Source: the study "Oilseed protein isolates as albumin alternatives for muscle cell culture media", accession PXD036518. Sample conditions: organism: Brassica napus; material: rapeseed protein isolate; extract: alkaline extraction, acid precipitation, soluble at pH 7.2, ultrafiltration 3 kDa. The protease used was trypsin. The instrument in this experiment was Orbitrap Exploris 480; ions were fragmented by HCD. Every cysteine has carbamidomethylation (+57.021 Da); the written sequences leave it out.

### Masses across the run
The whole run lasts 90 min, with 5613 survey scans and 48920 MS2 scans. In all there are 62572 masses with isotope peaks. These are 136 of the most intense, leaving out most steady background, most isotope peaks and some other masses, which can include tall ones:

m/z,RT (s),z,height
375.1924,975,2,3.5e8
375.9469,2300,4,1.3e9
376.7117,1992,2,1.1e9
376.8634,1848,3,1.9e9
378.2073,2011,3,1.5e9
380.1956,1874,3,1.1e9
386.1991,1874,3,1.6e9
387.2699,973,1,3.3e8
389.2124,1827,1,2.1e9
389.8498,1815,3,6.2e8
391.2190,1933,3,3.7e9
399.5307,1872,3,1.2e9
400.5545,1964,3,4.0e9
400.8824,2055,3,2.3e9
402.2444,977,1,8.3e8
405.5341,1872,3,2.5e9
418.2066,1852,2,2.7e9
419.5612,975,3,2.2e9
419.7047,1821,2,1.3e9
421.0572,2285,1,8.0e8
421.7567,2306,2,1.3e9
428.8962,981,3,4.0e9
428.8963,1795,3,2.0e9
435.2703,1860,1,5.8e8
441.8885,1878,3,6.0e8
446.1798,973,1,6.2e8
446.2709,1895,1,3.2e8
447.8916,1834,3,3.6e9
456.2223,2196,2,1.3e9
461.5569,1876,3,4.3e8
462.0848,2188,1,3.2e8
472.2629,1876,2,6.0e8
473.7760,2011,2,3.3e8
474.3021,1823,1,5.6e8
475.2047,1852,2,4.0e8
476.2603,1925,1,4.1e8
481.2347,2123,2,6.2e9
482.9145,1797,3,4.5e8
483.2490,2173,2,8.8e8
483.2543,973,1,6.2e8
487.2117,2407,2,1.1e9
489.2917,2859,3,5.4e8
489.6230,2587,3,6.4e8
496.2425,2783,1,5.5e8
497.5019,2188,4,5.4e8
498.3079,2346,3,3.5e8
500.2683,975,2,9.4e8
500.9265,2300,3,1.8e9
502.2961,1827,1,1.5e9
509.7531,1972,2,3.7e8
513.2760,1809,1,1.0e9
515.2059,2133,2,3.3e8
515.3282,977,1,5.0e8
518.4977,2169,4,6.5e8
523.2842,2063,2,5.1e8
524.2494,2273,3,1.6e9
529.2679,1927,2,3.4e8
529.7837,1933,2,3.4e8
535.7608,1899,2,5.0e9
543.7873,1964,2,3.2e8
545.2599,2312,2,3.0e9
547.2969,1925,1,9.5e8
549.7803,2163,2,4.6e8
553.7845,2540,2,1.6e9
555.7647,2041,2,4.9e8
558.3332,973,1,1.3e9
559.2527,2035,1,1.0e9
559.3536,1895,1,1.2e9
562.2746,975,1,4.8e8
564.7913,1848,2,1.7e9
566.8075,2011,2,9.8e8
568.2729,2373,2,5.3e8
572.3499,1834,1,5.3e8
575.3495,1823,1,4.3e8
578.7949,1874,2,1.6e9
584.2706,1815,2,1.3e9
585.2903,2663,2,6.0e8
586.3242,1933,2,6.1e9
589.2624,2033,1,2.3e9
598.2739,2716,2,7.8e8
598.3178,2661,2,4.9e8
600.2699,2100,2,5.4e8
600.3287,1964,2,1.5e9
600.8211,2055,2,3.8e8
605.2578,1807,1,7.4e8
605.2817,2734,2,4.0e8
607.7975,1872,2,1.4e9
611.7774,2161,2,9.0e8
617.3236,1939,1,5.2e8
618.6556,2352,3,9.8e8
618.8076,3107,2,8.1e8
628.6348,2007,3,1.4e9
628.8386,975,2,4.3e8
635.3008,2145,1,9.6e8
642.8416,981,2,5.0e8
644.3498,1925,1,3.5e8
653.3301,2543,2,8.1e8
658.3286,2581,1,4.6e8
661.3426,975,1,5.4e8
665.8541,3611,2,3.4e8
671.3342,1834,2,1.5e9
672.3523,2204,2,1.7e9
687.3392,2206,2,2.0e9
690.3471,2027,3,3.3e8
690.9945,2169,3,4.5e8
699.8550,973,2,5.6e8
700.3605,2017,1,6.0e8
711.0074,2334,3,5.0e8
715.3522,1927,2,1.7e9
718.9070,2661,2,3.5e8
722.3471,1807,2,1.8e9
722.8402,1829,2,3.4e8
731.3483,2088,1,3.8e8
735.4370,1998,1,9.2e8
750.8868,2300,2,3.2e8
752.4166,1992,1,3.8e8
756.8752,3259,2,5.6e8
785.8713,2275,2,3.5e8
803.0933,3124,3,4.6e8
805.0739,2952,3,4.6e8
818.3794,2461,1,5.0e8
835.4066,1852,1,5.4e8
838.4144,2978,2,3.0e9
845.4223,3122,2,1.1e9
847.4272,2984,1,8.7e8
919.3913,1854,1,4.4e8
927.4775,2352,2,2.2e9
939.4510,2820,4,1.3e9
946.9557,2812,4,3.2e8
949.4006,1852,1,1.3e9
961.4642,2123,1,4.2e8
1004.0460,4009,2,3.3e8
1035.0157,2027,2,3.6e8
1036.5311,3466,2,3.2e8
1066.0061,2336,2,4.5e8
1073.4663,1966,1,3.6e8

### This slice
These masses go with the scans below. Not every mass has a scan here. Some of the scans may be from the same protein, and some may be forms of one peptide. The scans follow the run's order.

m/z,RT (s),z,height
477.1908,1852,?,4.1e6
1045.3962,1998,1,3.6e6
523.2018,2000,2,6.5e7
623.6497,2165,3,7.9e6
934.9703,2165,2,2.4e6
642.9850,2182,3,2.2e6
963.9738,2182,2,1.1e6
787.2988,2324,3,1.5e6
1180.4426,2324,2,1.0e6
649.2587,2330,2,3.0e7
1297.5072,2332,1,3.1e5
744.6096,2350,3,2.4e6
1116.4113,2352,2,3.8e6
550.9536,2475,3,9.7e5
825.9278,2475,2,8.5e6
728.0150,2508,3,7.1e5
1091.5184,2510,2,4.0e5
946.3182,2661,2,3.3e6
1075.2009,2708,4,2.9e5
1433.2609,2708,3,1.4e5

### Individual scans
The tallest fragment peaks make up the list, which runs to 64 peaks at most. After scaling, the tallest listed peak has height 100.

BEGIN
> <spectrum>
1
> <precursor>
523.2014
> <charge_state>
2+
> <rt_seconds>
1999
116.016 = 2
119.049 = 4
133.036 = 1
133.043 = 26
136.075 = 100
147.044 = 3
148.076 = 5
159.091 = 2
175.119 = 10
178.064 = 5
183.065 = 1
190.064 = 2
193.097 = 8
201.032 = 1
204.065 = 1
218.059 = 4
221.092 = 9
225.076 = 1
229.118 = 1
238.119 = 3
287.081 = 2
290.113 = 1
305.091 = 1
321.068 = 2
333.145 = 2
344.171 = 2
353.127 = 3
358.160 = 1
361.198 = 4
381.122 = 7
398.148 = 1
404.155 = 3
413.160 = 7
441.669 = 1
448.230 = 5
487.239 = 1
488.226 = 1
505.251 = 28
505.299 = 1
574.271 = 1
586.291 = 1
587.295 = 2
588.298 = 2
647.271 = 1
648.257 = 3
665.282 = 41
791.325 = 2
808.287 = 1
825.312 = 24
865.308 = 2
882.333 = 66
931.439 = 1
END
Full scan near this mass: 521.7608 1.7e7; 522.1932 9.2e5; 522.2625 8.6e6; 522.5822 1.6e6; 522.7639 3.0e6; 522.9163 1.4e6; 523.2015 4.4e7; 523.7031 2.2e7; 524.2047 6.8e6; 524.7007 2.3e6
Suggested sequence: YGCCGSWR (confident)
Explained peaks: 136.075 imm. Y, 882.333 y7, 665.282 y5, 505.251 y4, 133.043 imm. C(cam), 825.312 y6, 175.119 y1, 221.092 b2, 193.097 a2, 381.122 b3, 413.160 y6²⁺, 448.230 y3, 218.059 int. GC, 361.198 y2, 648.257 y5-NH3, 353.127 a3, 404.155 y6-H2O²⁺, 333.145 y5²⁺, 344.171 y2-NH3, 287.081 int. CGS-H2O, 321.068 int. CC, 865.308 y7-NH3, 190.064 int. GC-CO, 159.091 imm. W, 488.226 y4-NH3, 305.091 int. CGS, 808.287 y6-NH3, 647.271 y5-H2O, 487.239 y4-H2O, 441.669 y7²⁺

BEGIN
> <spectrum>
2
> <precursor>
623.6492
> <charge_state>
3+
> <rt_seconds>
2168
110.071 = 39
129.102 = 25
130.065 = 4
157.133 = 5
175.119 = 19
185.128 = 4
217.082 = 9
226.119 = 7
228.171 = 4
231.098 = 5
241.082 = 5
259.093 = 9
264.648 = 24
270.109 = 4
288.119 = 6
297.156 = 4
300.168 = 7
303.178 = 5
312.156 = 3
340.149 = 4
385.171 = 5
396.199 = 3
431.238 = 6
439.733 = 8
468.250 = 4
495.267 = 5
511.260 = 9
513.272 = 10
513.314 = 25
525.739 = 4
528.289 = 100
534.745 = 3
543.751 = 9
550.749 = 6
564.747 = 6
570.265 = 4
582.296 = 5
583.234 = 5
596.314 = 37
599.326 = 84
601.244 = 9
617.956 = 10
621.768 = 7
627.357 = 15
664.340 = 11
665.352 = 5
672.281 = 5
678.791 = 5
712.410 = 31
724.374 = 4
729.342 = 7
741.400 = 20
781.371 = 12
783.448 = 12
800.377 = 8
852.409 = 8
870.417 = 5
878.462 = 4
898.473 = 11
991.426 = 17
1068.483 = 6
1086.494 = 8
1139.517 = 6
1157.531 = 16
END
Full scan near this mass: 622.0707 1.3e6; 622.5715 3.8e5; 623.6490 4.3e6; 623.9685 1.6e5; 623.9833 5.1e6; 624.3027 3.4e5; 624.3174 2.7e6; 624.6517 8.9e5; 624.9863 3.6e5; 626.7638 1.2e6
Suggested sequence: EEVKPSEATDAIAPQQR (confident)
Explained peaks: 528.289 y4, 599.326 y5, 712.410 y6, 264.648 y4²⁺, 175.119 y1, 1157.531 b11, 783.448 y7, 781.371 b7-H2O, 898.473 y8, 543.751 b10²⁺, 217.082 int. SE, 511.260 y4-NH3, 259.093 b2, 601.244 int. PSEATD, 1086.494 b10, 852.409 b8-H2O, 226.119 int. PQ, 300.168 y5²⁺, 1139.517 b11-H2O, 431.238 y3, 288.119 int. SEA, 1068.483 b10-H2O, 157.133 int. AI-CO, 870.417 b8, 231.098 a2, 241.082 b2-H2O, 582.296 y5-NH3, 303.178 y2, 385.171 int. PSEA, 185.128 int. AI, 228.171 int. VK, 340.149 b3-H2O, 297.156 int. APQ, 468.250 b4-H2O, 270.109 int. SEA-H2O, 570.265 b11-H2O²⁺, 534.745 b10-H2O²⁺

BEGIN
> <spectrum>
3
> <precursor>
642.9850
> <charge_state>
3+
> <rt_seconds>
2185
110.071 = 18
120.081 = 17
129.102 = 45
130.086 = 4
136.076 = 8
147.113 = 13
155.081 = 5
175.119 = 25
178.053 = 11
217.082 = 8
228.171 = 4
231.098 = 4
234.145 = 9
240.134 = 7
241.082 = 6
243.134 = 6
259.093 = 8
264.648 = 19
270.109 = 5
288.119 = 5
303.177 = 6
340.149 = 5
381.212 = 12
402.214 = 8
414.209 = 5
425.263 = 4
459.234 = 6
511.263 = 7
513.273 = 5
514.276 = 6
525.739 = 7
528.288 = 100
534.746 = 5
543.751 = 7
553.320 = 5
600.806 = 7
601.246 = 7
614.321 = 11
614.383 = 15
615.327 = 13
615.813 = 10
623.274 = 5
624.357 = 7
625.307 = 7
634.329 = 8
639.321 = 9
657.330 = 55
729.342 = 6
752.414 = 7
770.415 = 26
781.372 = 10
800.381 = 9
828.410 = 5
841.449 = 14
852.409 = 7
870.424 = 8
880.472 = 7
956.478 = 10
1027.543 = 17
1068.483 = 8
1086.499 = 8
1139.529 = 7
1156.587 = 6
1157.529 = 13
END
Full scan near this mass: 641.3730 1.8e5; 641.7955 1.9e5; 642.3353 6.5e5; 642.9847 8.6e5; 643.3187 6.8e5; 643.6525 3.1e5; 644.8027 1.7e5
Suggested sequence: EEVKPSEATDAIEPQQR (confident)
Explained peaks: 528.288 y4, 657.330 y5, 770.415 y6, 175.119 y1, 264.648 y4²⁺, 841.449 y7, 1157.529 b11, 956.478 y8, 781.372 b7-H2O, 639.321 y5-H2O, 259.093 b2, 217.082 int. SE, 1068.483 b10-H2O, 870.424 b8, 1086.499 b10, 543.751 b10²⁺, 601.246 int. PSEATD, 852.409 b8-H2O, 511.263 y4-NH3, 1139.529 b11-H2O, 241.082 b2-H2O, 303.177 y2, 243.134 int. IE, 340.149 b3-H2O, 288.119 int. SEA, 534.746 b10-H2O²⁺, 414.209 y3-NH3, 270.109 int. SEA-H2O, 228.171 int. VK, 231.098 a2

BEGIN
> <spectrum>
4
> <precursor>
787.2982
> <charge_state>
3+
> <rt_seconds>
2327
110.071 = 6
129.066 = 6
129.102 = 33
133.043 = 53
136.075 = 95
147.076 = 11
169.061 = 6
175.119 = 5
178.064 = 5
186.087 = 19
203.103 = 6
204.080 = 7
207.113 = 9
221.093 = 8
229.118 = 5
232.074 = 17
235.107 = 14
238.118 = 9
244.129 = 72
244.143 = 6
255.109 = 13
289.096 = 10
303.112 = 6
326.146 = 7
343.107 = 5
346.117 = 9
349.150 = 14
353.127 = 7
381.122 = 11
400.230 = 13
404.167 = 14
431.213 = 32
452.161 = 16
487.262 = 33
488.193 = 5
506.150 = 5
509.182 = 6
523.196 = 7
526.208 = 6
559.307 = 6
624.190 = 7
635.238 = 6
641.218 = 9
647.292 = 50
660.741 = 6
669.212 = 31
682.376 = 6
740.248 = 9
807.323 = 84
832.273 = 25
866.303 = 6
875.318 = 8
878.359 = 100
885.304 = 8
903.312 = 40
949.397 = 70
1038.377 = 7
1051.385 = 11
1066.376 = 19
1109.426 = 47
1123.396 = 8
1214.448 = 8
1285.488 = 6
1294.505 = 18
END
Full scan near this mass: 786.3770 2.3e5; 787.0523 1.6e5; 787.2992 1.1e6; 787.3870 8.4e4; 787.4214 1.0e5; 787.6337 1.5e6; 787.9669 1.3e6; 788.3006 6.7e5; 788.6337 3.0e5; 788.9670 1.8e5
Suggested sequence: YGCCGAYAYGQCAACCSRPQ (confident)
Explained peaks: 878.359 y7, 136.075 imm. Y, 807.323 y6, 244.129 y2, 949.397 y8, 133.043 imm. C(cam), 647.292 y5, 1109.426 y9, 903.312 b8, 487.262 y4, 669.212 b6, 832.273 b7, 1066.376 b9, 186.087 int. GQ, 1294.505 y11, 232.074 int. CA, 452.161 int. CGAY, 404.167 y6²⁺, 349.150 int. YGQ, 235.107 int. AY, 400.230 y3, 147.076 y1, 381.122 b3, 289.096 int. QC, 641.218 a6, 207.113 int. AY-CO, 346.117 int. GQC, 221.093 b2, 885.304 b8-H2O, 875.318 a8, 1123.396 b10, 204.080 int. CA-CO, 1038.377 a9, 353.127 a3, 303.112 int. CAA, 129.066 y1-H2O, 509.182 int. YGQC

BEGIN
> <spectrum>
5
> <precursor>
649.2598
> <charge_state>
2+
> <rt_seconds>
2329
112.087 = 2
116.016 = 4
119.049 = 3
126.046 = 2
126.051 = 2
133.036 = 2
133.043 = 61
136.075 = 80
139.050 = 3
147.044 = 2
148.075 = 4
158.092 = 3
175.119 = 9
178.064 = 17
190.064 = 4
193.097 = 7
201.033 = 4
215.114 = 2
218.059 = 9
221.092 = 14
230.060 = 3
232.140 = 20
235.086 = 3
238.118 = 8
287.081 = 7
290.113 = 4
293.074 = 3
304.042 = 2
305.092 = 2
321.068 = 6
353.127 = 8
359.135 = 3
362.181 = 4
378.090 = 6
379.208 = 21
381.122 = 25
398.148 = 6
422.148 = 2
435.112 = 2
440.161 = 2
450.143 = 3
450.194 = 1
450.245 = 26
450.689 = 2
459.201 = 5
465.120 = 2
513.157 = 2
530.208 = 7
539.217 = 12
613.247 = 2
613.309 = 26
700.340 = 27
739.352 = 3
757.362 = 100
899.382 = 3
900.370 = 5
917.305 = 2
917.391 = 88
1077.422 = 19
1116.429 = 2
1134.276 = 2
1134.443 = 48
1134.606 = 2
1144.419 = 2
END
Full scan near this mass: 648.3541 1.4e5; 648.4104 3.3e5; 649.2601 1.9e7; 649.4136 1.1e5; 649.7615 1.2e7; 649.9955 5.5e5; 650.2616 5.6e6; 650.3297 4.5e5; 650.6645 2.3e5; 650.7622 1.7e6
Suggested sequence: YGCCGSYAFGR (confident)
Explained peaks: 757.362 y7, 917.391 y8, 136.075 imm. Y, 133.043 imm. C(cam), 1134.443 y10, 700.340 y6, 613.309 y5, 450.245 y4, 381.122 b3, 379.208 y3, 232.140 y2, 1077.422 y9, 221.092 b2, 539.217 y9²⁺, 218.059 int. GC, 175.119 y1, 353.127 a3, 193.097 a2, 530.208 y9-H2O²⁺, 287.081 int. CGS-H2O, 321.068 int. CC, 378.090 int. GCC, 900.370 y8-NH3, 459.201 y8²⁺, 362.181 y3-NH3, 190.064 int. GC-CO, 739.352 y7-H2O, 899.382 y8-H2O, 293.074 int. CC-CO, 158.092 y1-NH3, 305.092 int. CGS, 215.114 y2-NH3, 465.120 int. CCGS, 450.689 y8-NH3²⁺, 435.112 int. GCCG, 1116.429 y10-H2O, 112.087 imm. R-NH3, 450.194 y8-H2O²⁺

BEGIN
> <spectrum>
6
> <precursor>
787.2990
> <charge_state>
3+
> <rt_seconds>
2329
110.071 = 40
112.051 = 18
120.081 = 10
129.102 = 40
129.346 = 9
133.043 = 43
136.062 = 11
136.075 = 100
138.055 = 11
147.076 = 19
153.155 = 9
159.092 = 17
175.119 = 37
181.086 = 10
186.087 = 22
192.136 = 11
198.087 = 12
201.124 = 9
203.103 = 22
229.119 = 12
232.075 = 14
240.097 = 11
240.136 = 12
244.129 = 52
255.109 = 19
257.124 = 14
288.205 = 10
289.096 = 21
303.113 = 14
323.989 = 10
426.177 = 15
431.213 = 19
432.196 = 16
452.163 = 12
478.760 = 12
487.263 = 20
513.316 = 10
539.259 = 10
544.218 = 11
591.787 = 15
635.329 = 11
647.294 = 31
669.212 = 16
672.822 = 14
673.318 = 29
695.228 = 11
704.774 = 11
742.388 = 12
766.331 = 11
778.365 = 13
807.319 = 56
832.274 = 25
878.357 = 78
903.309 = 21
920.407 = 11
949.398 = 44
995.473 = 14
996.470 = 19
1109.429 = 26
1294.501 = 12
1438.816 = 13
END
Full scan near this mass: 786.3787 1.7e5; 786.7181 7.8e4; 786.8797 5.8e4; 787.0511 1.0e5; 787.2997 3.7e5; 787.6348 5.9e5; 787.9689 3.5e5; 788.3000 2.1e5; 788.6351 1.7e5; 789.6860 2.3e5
The same precursor as scan 4 and at about the same time. Recurring here: that scan's y2, y4, y5, y6, y7, y8, y9 and y11.
Suggested sequence: YGCCGAYAYGQCAACCSRPQ (confident)
Explained peaks: 136.075 imm. Y, 878.357 y7, 807.319 y6, 244.129 y2, 949.398 y8, 133.043 imm. C(cam), 647.294 y5, 1109.429 y9, 832.274 b7, 903.309 b8, 289.096 int. CGA, 487.263 y4, 147.076 y1, 669.212 b6, 303.113 int. CAA, 1294.501 y11, 452.163 int. CGAY

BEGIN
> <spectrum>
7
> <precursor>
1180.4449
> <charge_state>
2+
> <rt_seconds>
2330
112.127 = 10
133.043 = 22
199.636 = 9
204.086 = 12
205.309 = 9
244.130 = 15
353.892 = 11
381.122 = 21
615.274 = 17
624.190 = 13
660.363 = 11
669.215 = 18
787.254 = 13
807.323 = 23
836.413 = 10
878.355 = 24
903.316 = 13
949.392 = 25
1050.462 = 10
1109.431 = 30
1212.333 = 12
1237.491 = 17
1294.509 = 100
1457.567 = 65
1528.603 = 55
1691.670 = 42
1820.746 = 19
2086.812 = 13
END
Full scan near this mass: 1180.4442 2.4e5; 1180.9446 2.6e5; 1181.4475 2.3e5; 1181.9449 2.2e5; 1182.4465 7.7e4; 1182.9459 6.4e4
The same neutral mass as scan 6, at another charge and at about the same time. Recurring here: that scan's b6, b8, y2, y6, y7, y8, y9 and y11.
Suggested sequence: YGCCGAYAYGQCAACCSRPQ (confident)
Explained peaks: 1294.509 y11, 1457.567 y12, 1528.603 y13, 1691.670 y14, 1109.431 y9, 949.392 y8, 878.355 y7, 807.323 y6, 133.043 imm. C(cam), 381.122 b3, 669.215 b6, 1237.491 y10, 244.130 y2, 903.316 b8

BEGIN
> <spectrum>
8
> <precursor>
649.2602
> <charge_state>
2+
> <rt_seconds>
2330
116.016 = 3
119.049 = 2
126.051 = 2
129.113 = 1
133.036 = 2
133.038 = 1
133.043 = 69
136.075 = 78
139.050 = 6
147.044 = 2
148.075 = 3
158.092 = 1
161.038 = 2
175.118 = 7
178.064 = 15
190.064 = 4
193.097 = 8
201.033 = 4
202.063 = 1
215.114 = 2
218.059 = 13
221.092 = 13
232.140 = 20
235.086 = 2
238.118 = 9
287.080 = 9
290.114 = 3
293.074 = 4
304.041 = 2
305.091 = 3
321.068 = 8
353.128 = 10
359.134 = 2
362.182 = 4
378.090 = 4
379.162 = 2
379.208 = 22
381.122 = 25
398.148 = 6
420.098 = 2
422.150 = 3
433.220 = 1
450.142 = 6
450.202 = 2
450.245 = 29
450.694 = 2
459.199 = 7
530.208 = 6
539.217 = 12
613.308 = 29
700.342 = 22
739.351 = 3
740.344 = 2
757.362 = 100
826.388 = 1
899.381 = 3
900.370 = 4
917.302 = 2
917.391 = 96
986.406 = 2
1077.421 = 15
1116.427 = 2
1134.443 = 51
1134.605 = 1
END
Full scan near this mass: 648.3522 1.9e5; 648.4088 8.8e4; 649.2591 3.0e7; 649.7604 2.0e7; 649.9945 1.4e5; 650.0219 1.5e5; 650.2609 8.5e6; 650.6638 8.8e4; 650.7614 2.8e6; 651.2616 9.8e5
Same precursor as scan 5 and at about the same time. Shared peaks include scan 5's y5, y6, y7, y8, y8²⁺, y9, y9²⁺ and y10.
Suggested sequence: YGCCGSYAFGR (confident)
Explained peaks: 757.362 y7, 917.391 y8, 136.075 imm. Y, 133.043 imm. C(cam), 1134.443 y10, 450.245 y4, 613.308 y5, 381.122 b3, 700.342 y6, 379.208 y3, 232.140 y2, 1077.421 y9, 221.092 b2, 218.059 int. GC, 539.217 y9²⁺, 353.128 a3, 287.080 int. CGS-H2O, 321.068 int. CC, 193.097 a2, 459.199 y8²⁺, 175.118 y1, 530.208 y9-H2O²⁺, 362.182 y3-NH3, 900.370 y8-NH3, 378.090 int. GCC, 190.064 int. GC-CO, 293.074 int. CC-CO, 305.091 int. CGS, 899.381 y8-H2O, 739.351 y7-H2O, 215.114 y2-NH3, 379.162 int. GSYA, 1116.427 y10-H2O, 158.092 y1-NH3, 433.220 y4-NH3, 129.113 imm. R

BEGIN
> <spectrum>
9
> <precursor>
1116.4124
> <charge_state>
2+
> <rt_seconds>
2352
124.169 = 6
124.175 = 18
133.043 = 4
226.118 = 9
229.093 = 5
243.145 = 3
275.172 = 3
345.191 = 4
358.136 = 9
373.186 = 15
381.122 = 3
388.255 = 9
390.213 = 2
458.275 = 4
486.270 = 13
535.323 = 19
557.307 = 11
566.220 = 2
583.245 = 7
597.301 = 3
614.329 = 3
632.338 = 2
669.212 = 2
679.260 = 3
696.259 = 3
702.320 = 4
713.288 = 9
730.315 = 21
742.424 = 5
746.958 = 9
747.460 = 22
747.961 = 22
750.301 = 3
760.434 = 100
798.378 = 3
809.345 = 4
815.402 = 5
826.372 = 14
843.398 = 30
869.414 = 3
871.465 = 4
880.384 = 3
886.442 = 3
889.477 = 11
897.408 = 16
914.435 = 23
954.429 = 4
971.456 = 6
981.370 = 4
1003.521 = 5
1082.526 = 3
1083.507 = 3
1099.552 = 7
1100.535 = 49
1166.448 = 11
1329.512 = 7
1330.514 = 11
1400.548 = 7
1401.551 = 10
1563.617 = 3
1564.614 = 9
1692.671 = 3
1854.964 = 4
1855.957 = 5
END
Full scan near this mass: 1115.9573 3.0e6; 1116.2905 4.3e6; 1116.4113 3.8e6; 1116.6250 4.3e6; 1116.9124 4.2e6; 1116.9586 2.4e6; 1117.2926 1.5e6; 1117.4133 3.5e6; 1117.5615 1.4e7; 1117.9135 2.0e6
Compared with scan 4, the neutral mass is about 128.06 Da lighter. Recurring here: scan 4's b3 and b6. Moved by the same mass: that scan's y6 to 679.260 (y5 here), y7 to 750.301 (y6 here), y9 to 981.370 (y8 here), y11 to 1166.448 (y10 here).
Suggested sequence: YGCCGAYAYGQCAACCSRP (fairly confident)
Explained peaks: 1166.448 y10, 1330.514 y11 13C, 1401.551 y12 13C, 1400.548 y12, 1329.512 y11, 981.370 y8, 133.043 imm. C(cam), 1563.617 y13, 750.301 y6, 679.260 y5, 381.122 b3, 669.212 b6

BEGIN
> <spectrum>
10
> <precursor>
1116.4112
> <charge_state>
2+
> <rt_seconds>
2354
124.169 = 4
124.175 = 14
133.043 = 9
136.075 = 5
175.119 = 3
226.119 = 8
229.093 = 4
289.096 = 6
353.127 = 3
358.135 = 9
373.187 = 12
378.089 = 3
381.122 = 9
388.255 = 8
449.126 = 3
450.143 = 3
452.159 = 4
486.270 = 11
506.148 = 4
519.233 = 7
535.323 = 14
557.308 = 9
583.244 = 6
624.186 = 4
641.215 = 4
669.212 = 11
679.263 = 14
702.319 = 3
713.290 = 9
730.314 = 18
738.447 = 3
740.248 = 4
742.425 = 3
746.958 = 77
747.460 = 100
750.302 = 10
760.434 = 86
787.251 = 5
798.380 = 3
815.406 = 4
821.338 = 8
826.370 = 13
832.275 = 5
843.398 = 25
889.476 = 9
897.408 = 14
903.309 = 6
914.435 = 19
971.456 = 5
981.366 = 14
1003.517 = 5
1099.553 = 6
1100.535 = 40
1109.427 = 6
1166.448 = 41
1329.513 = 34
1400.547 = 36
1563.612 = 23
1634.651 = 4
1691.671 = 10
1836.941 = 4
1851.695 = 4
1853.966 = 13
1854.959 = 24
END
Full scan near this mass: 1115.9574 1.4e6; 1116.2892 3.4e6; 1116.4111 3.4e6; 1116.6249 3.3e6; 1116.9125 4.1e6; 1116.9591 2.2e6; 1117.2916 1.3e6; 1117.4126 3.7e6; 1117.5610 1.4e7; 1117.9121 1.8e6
The same precursor as scan 9 and at about the same time. Recurring here: that scan's b6, y5, y6, y8, y10, y11, y12 and y13.
Suggested sequence: YGCCGAYAYGQCAACCSRP (confident)
Explained peaks: 1166.448 y10, 1400.547 y12, 1329.513 y11, 1563.612 y13, 679.263 y5, 981.366 y8, 669.212 b6, 1691.671 y15, 750.302 y6, 381.122 b3, 133.043 imm. C(cam), 821.338 y7, 519.233 y4, 289.096 int. CGA, 1109.427 y9, 903.309 b8, 832.275 b7, 136.075 imm. Y, 641.215 a6, 1634.651 y14, 452.159 int. CGAY, 1851.695 y16, 449.126 int. CCGA, 378.089 int. GCC, 353.127 a3

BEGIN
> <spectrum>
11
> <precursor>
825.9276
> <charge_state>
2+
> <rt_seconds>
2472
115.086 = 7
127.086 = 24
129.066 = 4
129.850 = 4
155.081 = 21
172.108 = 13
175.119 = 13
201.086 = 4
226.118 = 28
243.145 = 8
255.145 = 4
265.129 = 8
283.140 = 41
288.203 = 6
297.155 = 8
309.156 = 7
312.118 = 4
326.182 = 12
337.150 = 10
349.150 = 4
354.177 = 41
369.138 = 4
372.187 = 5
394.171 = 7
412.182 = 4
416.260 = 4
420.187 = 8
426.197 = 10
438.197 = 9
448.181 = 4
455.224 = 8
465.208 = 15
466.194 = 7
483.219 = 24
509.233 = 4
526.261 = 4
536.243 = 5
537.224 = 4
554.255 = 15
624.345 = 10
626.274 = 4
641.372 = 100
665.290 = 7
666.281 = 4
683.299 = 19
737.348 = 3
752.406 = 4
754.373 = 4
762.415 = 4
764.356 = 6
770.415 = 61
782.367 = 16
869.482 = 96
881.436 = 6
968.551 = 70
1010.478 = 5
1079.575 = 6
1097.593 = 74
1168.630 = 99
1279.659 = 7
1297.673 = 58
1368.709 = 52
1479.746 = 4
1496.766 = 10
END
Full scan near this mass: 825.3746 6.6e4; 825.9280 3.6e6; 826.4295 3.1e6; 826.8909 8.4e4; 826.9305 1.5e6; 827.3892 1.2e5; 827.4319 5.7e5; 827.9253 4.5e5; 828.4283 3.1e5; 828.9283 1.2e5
Suggested sequence: GPQAEAEVVEPQQIR (confident)
Explained peaks: 641.372 y5, 1168.630 y10, 869.482 y7, 1097.593 y9, 968.551 y8, 770.415 y6, 1297.673 y11, 1368.709 y12, 283.140 b3, 354.177 b4, 226.118 int. PQ, 483.219 b5, 127.086 a2, 155.081 b2, 683.299 b7, 782.367 b8, 554.255 b6, 465.208 b5-H2O, 175.119 y1, 326.182 a4, 624.345 y5-NH3, 337.150 b4-NH3, 1496.766 y13, 426.197 int. PQAE, 265.129 b3-H2O, 455.224 a5, 297.155 int. PQA, 1279.659 y11-H2O, 466.194 b5-NH3, 665.290 b7-H2O, 881.436 b9, 764.356 b8-H2O, 1079.575 y9-H2O, 288.203 y2, 536.243 b6-H2O, 1010.478 b10, 1479.746 y13-NH3, 537.224 b6-NH3, 754.373 a8, 201.086 int. AE, 626.274 int. PQAEAE, 255.145 a3, 416.260 y3, 752.406 y6-H2O, 526.261 a6

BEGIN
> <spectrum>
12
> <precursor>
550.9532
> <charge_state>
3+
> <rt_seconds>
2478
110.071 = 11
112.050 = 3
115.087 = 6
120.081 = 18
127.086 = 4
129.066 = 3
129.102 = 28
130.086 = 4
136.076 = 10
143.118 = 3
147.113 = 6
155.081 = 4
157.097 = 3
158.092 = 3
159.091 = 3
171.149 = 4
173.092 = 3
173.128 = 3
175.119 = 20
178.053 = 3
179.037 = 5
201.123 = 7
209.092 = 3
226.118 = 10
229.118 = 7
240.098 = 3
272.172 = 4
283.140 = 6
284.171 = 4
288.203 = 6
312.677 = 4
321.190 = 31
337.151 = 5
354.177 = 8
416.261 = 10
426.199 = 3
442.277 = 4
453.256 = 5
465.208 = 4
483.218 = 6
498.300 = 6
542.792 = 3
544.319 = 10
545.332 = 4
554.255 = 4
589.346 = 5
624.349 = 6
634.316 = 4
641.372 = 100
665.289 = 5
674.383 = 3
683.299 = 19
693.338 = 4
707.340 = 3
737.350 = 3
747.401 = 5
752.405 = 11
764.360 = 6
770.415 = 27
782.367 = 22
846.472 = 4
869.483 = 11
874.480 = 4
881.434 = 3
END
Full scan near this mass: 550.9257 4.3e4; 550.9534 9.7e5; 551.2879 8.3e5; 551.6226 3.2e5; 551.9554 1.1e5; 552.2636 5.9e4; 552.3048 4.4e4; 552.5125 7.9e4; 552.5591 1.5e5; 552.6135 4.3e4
The same neutral mass as scan 11, at another charge and at about the same time. Recurring here: scan 11's b8, b9, y1, y2, y3, y5, y6 and y7.
Suggested sequence: GPQAEAEVVEPQQIR (confident)
Explained peaks: 641.372 y5, 321.190 y5²⁺, 770.415 y6, 782.367 b8, 175.119 y1, 683.299 b7, 869.483 y7, 752.405 y6-H2O, 226.118 int. PQ, 416.261 y3, 544.319 y4, 354.177 b4, 201.123 int. EV-CO, 229.118 int. EV, 283.140 b3, 764.360 b8-H2O, 288.203 y2, 624.349 y5-NH3, 483.218 b5, 337.151 b4-NH3, 665.289 b7-H2O, 554.255 b6, 312.677 y5-NH3²⁺, 127.086 a2, 155.081 b2, 465.208 b5-H2O, 158.092 y1-NH3, 426.199 int. PQAE, 881.434 b9

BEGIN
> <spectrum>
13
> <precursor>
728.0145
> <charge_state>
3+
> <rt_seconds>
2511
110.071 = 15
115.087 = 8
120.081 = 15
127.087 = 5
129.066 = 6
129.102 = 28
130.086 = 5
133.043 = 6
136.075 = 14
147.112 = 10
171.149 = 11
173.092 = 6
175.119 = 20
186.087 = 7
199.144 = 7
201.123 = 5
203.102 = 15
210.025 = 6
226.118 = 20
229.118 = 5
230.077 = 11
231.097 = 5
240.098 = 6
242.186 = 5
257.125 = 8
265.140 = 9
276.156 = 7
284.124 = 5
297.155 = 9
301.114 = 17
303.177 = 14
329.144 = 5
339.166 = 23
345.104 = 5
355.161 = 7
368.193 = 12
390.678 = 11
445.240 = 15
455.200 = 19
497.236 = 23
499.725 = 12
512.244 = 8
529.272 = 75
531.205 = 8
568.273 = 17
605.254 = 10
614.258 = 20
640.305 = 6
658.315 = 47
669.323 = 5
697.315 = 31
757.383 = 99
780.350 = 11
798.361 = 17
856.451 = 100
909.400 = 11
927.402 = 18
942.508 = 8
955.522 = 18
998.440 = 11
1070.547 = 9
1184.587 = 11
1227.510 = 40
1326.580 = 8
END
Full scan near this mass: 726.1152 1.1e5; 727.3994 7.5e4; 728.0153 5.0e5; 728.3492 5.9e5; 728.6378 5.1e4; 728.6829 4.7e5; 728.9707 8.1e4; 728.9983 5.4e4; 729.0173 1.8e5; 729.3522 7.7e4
Suggested sequence: PQAAEAETEANDVVVEPEQR (confident)
Explained peaks: 856.451 y7, 757.383 y6, 529.272 y4, 658.315 y5, 1227.510 b12, 697.315 b7, 497.236 b5, 175.119 y1, 226.118 b2, 927.402 b9, 955.522 y8, 301.114 int. AND, 568.273 b6, 798.361 b8, 203.102 int. ET-CO, 303.177 y2, 368.193 b4, 909.400 b9-H2O, 780.350 b8-H2O, 998.440 b10, 230.077 int. ND, 1184.587 y10, 171.149 int. VV-CO, 297.155 b3, 1070.547 y9, 265.140 y4²⁺, 512.244 y4-NH3, 1326.580 b13, 199.144 int. VV, 355.161 int. PEQ, 186.087 int. AN, 640.305 y5-H2O, 329.144 int. NDV, 201.123 int. VE-CO, 231.097 int. ET, 229.118 int. VE, 669.323 a7

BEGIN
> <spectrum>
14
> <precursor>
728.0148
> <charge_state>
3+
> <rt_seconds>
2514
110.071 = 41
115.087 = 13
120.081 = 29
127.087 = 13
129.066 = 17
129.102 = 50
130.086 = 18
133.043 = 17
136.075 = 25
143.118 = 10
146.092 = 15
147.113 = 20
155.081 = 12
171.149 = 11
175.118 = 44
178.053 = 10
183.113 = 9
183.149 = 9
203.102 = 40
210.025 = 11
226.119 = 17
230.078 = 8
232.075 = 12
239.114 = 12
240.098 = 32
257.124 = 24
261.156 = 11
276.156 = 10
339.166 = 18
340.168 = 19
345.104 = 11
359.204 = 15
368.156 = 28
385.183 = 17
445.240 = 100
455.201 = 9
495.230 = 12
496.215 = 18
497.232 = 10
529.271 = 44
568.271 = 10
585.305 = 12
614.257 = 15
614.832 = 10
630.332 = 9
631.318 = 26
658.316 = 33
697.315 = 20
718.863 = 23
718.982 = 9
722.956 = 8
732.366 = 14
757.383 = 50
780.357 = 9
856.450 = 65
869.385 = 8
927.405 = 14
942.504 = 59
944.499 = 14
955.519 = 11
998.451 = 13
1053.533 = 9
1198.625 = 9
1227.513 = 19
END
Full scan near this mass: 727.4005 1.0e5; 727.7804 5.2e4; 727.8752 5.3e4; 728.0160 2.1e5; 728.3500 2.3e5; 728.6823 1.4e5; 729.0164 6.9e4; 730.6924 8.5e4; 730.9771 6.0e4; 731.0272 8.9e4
The same precursor as scan 13 and at about the same time. Shared peaks include that scan's b10, b12, y1, y4, y5, y6, y7 and y8.
Suggested sequence: PQAAEAETEANDVVVEPEQR (confident)
Explained peaks: 856.450 y7, 757.383 y6, 175.118 y1, 529.271 y4, 658.316 y5, 697.315 b7, 1227.513 b12, 226.119 b2, 927.405 b9, 998.451 b10, 955.519 y8, 497.232 b5, 568.271 b6, 780.357 b8-H2O

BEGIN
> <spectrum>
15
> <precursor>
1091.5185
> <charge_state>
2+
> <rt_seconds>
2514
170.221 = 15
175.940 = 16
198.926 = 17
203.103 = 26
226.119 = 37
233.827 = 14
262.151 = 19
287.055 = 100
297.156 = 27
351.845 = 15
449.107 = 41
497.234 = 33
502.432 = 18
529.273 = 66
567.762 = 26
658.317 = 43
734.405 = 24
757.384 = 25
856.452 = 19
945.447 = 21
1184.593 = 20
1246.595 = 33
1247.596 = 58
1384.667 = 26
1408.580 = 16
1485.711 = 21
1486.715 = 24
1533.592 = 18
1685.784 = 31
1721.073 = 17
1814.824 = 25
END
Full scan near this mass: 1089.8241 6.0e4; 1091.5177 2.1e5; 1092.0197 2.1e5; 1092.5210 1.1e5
Same neutral mass as scan 14, in a different charge state and at about the same time. Recurring here: that scan's b2, b5, y4, y5, y6 and y7.
Suggested sequence: PQAAEAETEANDVVVEPEQR (confident)
Explained peaks: 529.273 y4, 658.317 y5, 226.119 b2, 497.234 b5, 1685.784 y15, 297.156 b3, 1384.667 y12, 757.384 y6, 1814.824 y16, 1486.715 y13 13C, 1485.711 y13, 1184.593 y10, 856.452 y7

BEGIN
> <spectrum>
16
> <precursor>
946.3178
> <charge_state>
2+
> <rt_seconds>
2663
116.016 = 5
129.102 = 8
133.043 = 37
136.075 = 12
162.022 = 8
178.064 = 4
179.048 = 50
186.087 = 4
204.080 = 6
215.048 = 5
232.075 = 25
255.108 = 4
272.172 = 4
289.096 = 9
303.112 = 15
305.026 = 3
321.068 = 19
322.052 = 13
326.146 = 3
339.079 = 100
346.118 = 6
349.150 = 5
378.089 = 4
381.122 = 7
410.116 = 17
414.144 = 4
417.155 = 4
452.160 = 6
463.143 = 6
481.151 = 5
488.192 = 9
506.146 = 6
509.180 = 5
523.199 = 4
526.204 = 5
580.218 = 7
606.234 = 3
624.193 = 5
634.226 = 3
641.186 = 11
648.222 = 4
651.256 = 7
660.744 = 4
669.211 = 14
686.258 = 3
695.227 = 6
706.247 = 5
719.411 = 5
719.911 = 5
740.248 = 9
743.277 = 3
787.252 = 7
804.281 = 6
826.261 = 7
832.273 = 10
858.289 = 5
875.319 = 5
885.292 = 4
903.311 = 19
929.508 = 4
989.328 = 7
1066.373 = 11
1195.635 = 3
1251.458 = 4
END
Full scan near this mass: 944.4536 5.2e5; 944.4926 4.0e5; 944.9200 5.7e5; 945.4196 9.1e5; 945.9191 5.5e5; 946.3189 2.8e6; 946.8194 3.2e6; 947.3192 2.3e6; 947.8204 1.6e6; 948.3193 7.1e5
Compared with scan 10, the neutral mass is about 340.19 Da lighter. Recurring here: scan 10's b3, b6, b7 and b8. Moved by the same mass: that scan's y4 to 179.048 (y1 here), y5 to 339.079 (y2 here), y6 to 410.116 (y3 here), y7 to 481.151 (y4 here), y8 to 641.186 (y5 here).
Suggested sequence: YGCCGAYAYGQCAACC (confident)
Explained peaks: 339.079 y2, 179.048 y1, 133.043 imm. C(cam), 232.075 int. CA, 903.311 b8, 321.068 y2-H2O, 410.116 y3, 303.112 int. CAA, 669.211 b6, 136.075 imm. Y, 1066.373 b9, 641.186 y5, 832.273 b7, 289.096 int. QC, 381.122 b3, 826.261 y7, 989.328 y8, 452.160 int. CGAY, 463.143 y4-H2O, 804.281 a7, 204.080 int. CA-CO, 346.118 int. GQC, 875.319 a8, 349.150 int. YGQ, 481.151 y4, 509.180 int. YGQC, 885.292 b8-H2O, 186.087 int. GQ, 1251.458 b11, 378.089 int. GCC, 417.155 int. GQCA

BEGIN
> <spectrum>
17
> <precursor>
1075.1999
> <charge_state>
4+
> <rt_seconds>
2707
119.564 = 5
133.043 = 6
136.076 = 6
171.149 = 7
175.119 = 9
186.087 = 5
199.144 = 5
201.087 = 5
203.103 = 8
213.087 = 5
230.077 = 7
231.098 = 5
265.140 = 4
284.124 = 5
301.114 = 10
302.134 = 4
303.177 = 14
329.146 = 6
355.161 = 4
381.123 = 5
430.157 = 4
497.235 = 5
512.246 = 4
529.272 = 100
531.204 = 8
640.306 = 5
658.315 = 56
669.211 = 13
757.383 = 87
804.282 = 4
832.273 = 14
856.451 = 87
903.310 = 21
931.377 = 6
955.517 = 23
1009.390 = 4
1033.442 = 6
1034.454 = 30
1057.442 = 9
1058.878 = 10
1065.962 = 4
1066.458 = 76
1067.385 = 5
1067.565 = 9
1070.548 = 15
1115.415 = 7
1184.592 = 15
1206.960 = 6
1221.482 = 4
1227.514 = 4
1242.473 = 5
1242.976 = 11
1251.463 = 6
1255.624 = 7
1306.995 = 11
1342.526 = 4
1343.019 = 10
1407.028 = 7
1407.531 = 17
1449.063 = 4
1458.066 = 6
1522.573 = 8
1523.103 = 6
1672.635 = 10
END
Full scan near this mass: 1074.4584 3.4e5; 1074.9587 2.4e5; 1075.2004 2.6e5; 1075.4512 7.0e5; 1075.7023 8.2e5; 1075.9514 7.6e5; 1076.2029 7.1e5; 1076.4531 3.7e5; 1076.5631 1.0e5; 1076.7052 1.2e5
Against scan 7, the neutral mass is about 1937.90 Da heavier. Recurring here: scan 7's b3, b6 and b8.
Suggested sequence: YGCCGAYAYGQCAACCSRPQAAEAETEANDVVVEPEQR (confident)
Explained peaks: 529.272 y4, 856.451 y7, 757.383 y6, 658.315 y5, 955.517 y8, 903.310 b8, 1407.531 b25²⁺ 13C, 1070.548 y9, 1184.592 y10, 303.177 y2, 832.273 b7, 669.211 b6, 1306.995 b23²⁺, 1242.976 b22²⁺ 13C, 1058.878 b18²⁺, 301.114 int. AND, 175.119 y1, 203.103 int. ET-CO, 1407.028 b25²⁺, 1255.624 y11, 171.149 int. VV-CO, 230.077 int. ND, 1251.463 b11, 1206.960 b21²⁺, 329.146 int. NDV, 133.043 imm. C(cam), 136.076 imm. Y, 1242.473 b22²⁺, 640.306 y5-H2O, 201.087 int. AE, 284.124 int. AET-H2O, 199.144 int. VV, 213.087 int. ET-H2O, 231.098 int. ET, 381.123 b3, 186.087 int. GQ, 497.235 int. PQAAE, 265.140 y4²⁺, 302.134 int. AET, 512.246 y4-NH3, 355.161 int. PEQ, 804.282 a7, 430.157 int. EAND

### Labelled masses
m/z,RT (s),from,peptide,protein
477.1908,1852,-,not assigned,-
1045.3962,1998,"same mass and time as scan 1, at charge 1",YGCCGSWR,Uncharacterized protein (A0ABQ8A3Z2)
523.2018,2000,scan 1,YGCCGSWR,Uncharacterized protein (A0ABQ8A3Z2)
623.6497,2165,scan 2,EEVKPSEATDAIAPQQR,Uncharacterized protein (A0ABQ8A3Z2)
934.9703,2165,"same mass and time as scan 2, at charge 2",EEVKPSEATDAIAPQQR,Uncharacterized protein (A0ABQ8A3Z2)
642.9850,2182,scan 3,EEVKPSEATDAIEPQQR,a variant or close relative of Uncharacterized protein (A0ABQ8A3Z2)
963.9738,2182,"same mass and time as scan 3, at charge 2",EEVKPSEATDAIEPQQR,a variant or close relative of Uncharacterized protein (A0ABQ8A3Z2)
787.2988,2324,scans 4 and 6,YGCCGAYAYGQCAACCSRPQ,Uncharacterized protein (A0ABQ8A3Z2)
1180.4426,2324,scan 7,YGCCGAYAYGQCAACCSRPQ,Uncharacterized protein (A0ABQ8A3Z2)
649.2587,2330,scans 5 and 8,YGCCGSYAFGR,Uncharacterized protein (A0ABQ8A3Z2)
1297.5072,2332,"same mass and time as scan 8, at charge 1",YGCCGSYAFGR,Uncharacterized protein (A0ABQ8A3Z2)
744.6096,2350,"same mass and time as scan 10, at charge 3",YGCCGAYAYGQCAACCSRP,Uncharacterized protein (A0ABQ8A3Z2)
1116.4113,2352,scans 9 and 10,YGCCGAYAYGQCAACCSRP,Uncharacterized protein (A0ABQ8A3Z2)
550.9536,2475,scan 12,GPQAEAEVVEPQQIR,Uncharacterized protein (A0ABQ8A3Z2)
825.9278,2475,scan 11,GPQAEAEVVEPQQIR,Uncharacterized protein (A0ABQ8A3Z2)
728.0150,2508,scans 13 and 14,PQAAEAETEANDVVVEPEQR,Uncharacterized protein (A0ABQ8A3Z2)
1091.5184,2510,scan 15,PQAAEAETEANDVVVEPEQR,Uncharacterized protein (A0ABQ8A3Z2)
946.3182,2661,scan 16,YGCCGAYAYGQCAACC,Uncharacterized protein (A0ABQ8A3Z2)
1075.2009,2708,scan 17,YGCCGAYAYGQCAACCSRPQAAEAETEANDVVVEPEQR,Uncharacterized protein (A0ABQ8A3Z2)
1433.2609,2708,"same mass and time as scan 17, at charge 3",YGCCGAYAYGQCAACCSRPQAAEAETEANDVVVEPEQR,Uncharacterized protein (A0ABQ8A3Z2)

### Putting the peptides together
- Scans 1, 2, 3, 4, 5, 6, 7, 8, 9, 10, 11, 12, 13, 14, 15, 16 and 17: 10 peptides of Uncharacterized protein (HID58_063336, A0ABQ8A3Z2) or of its close relatives.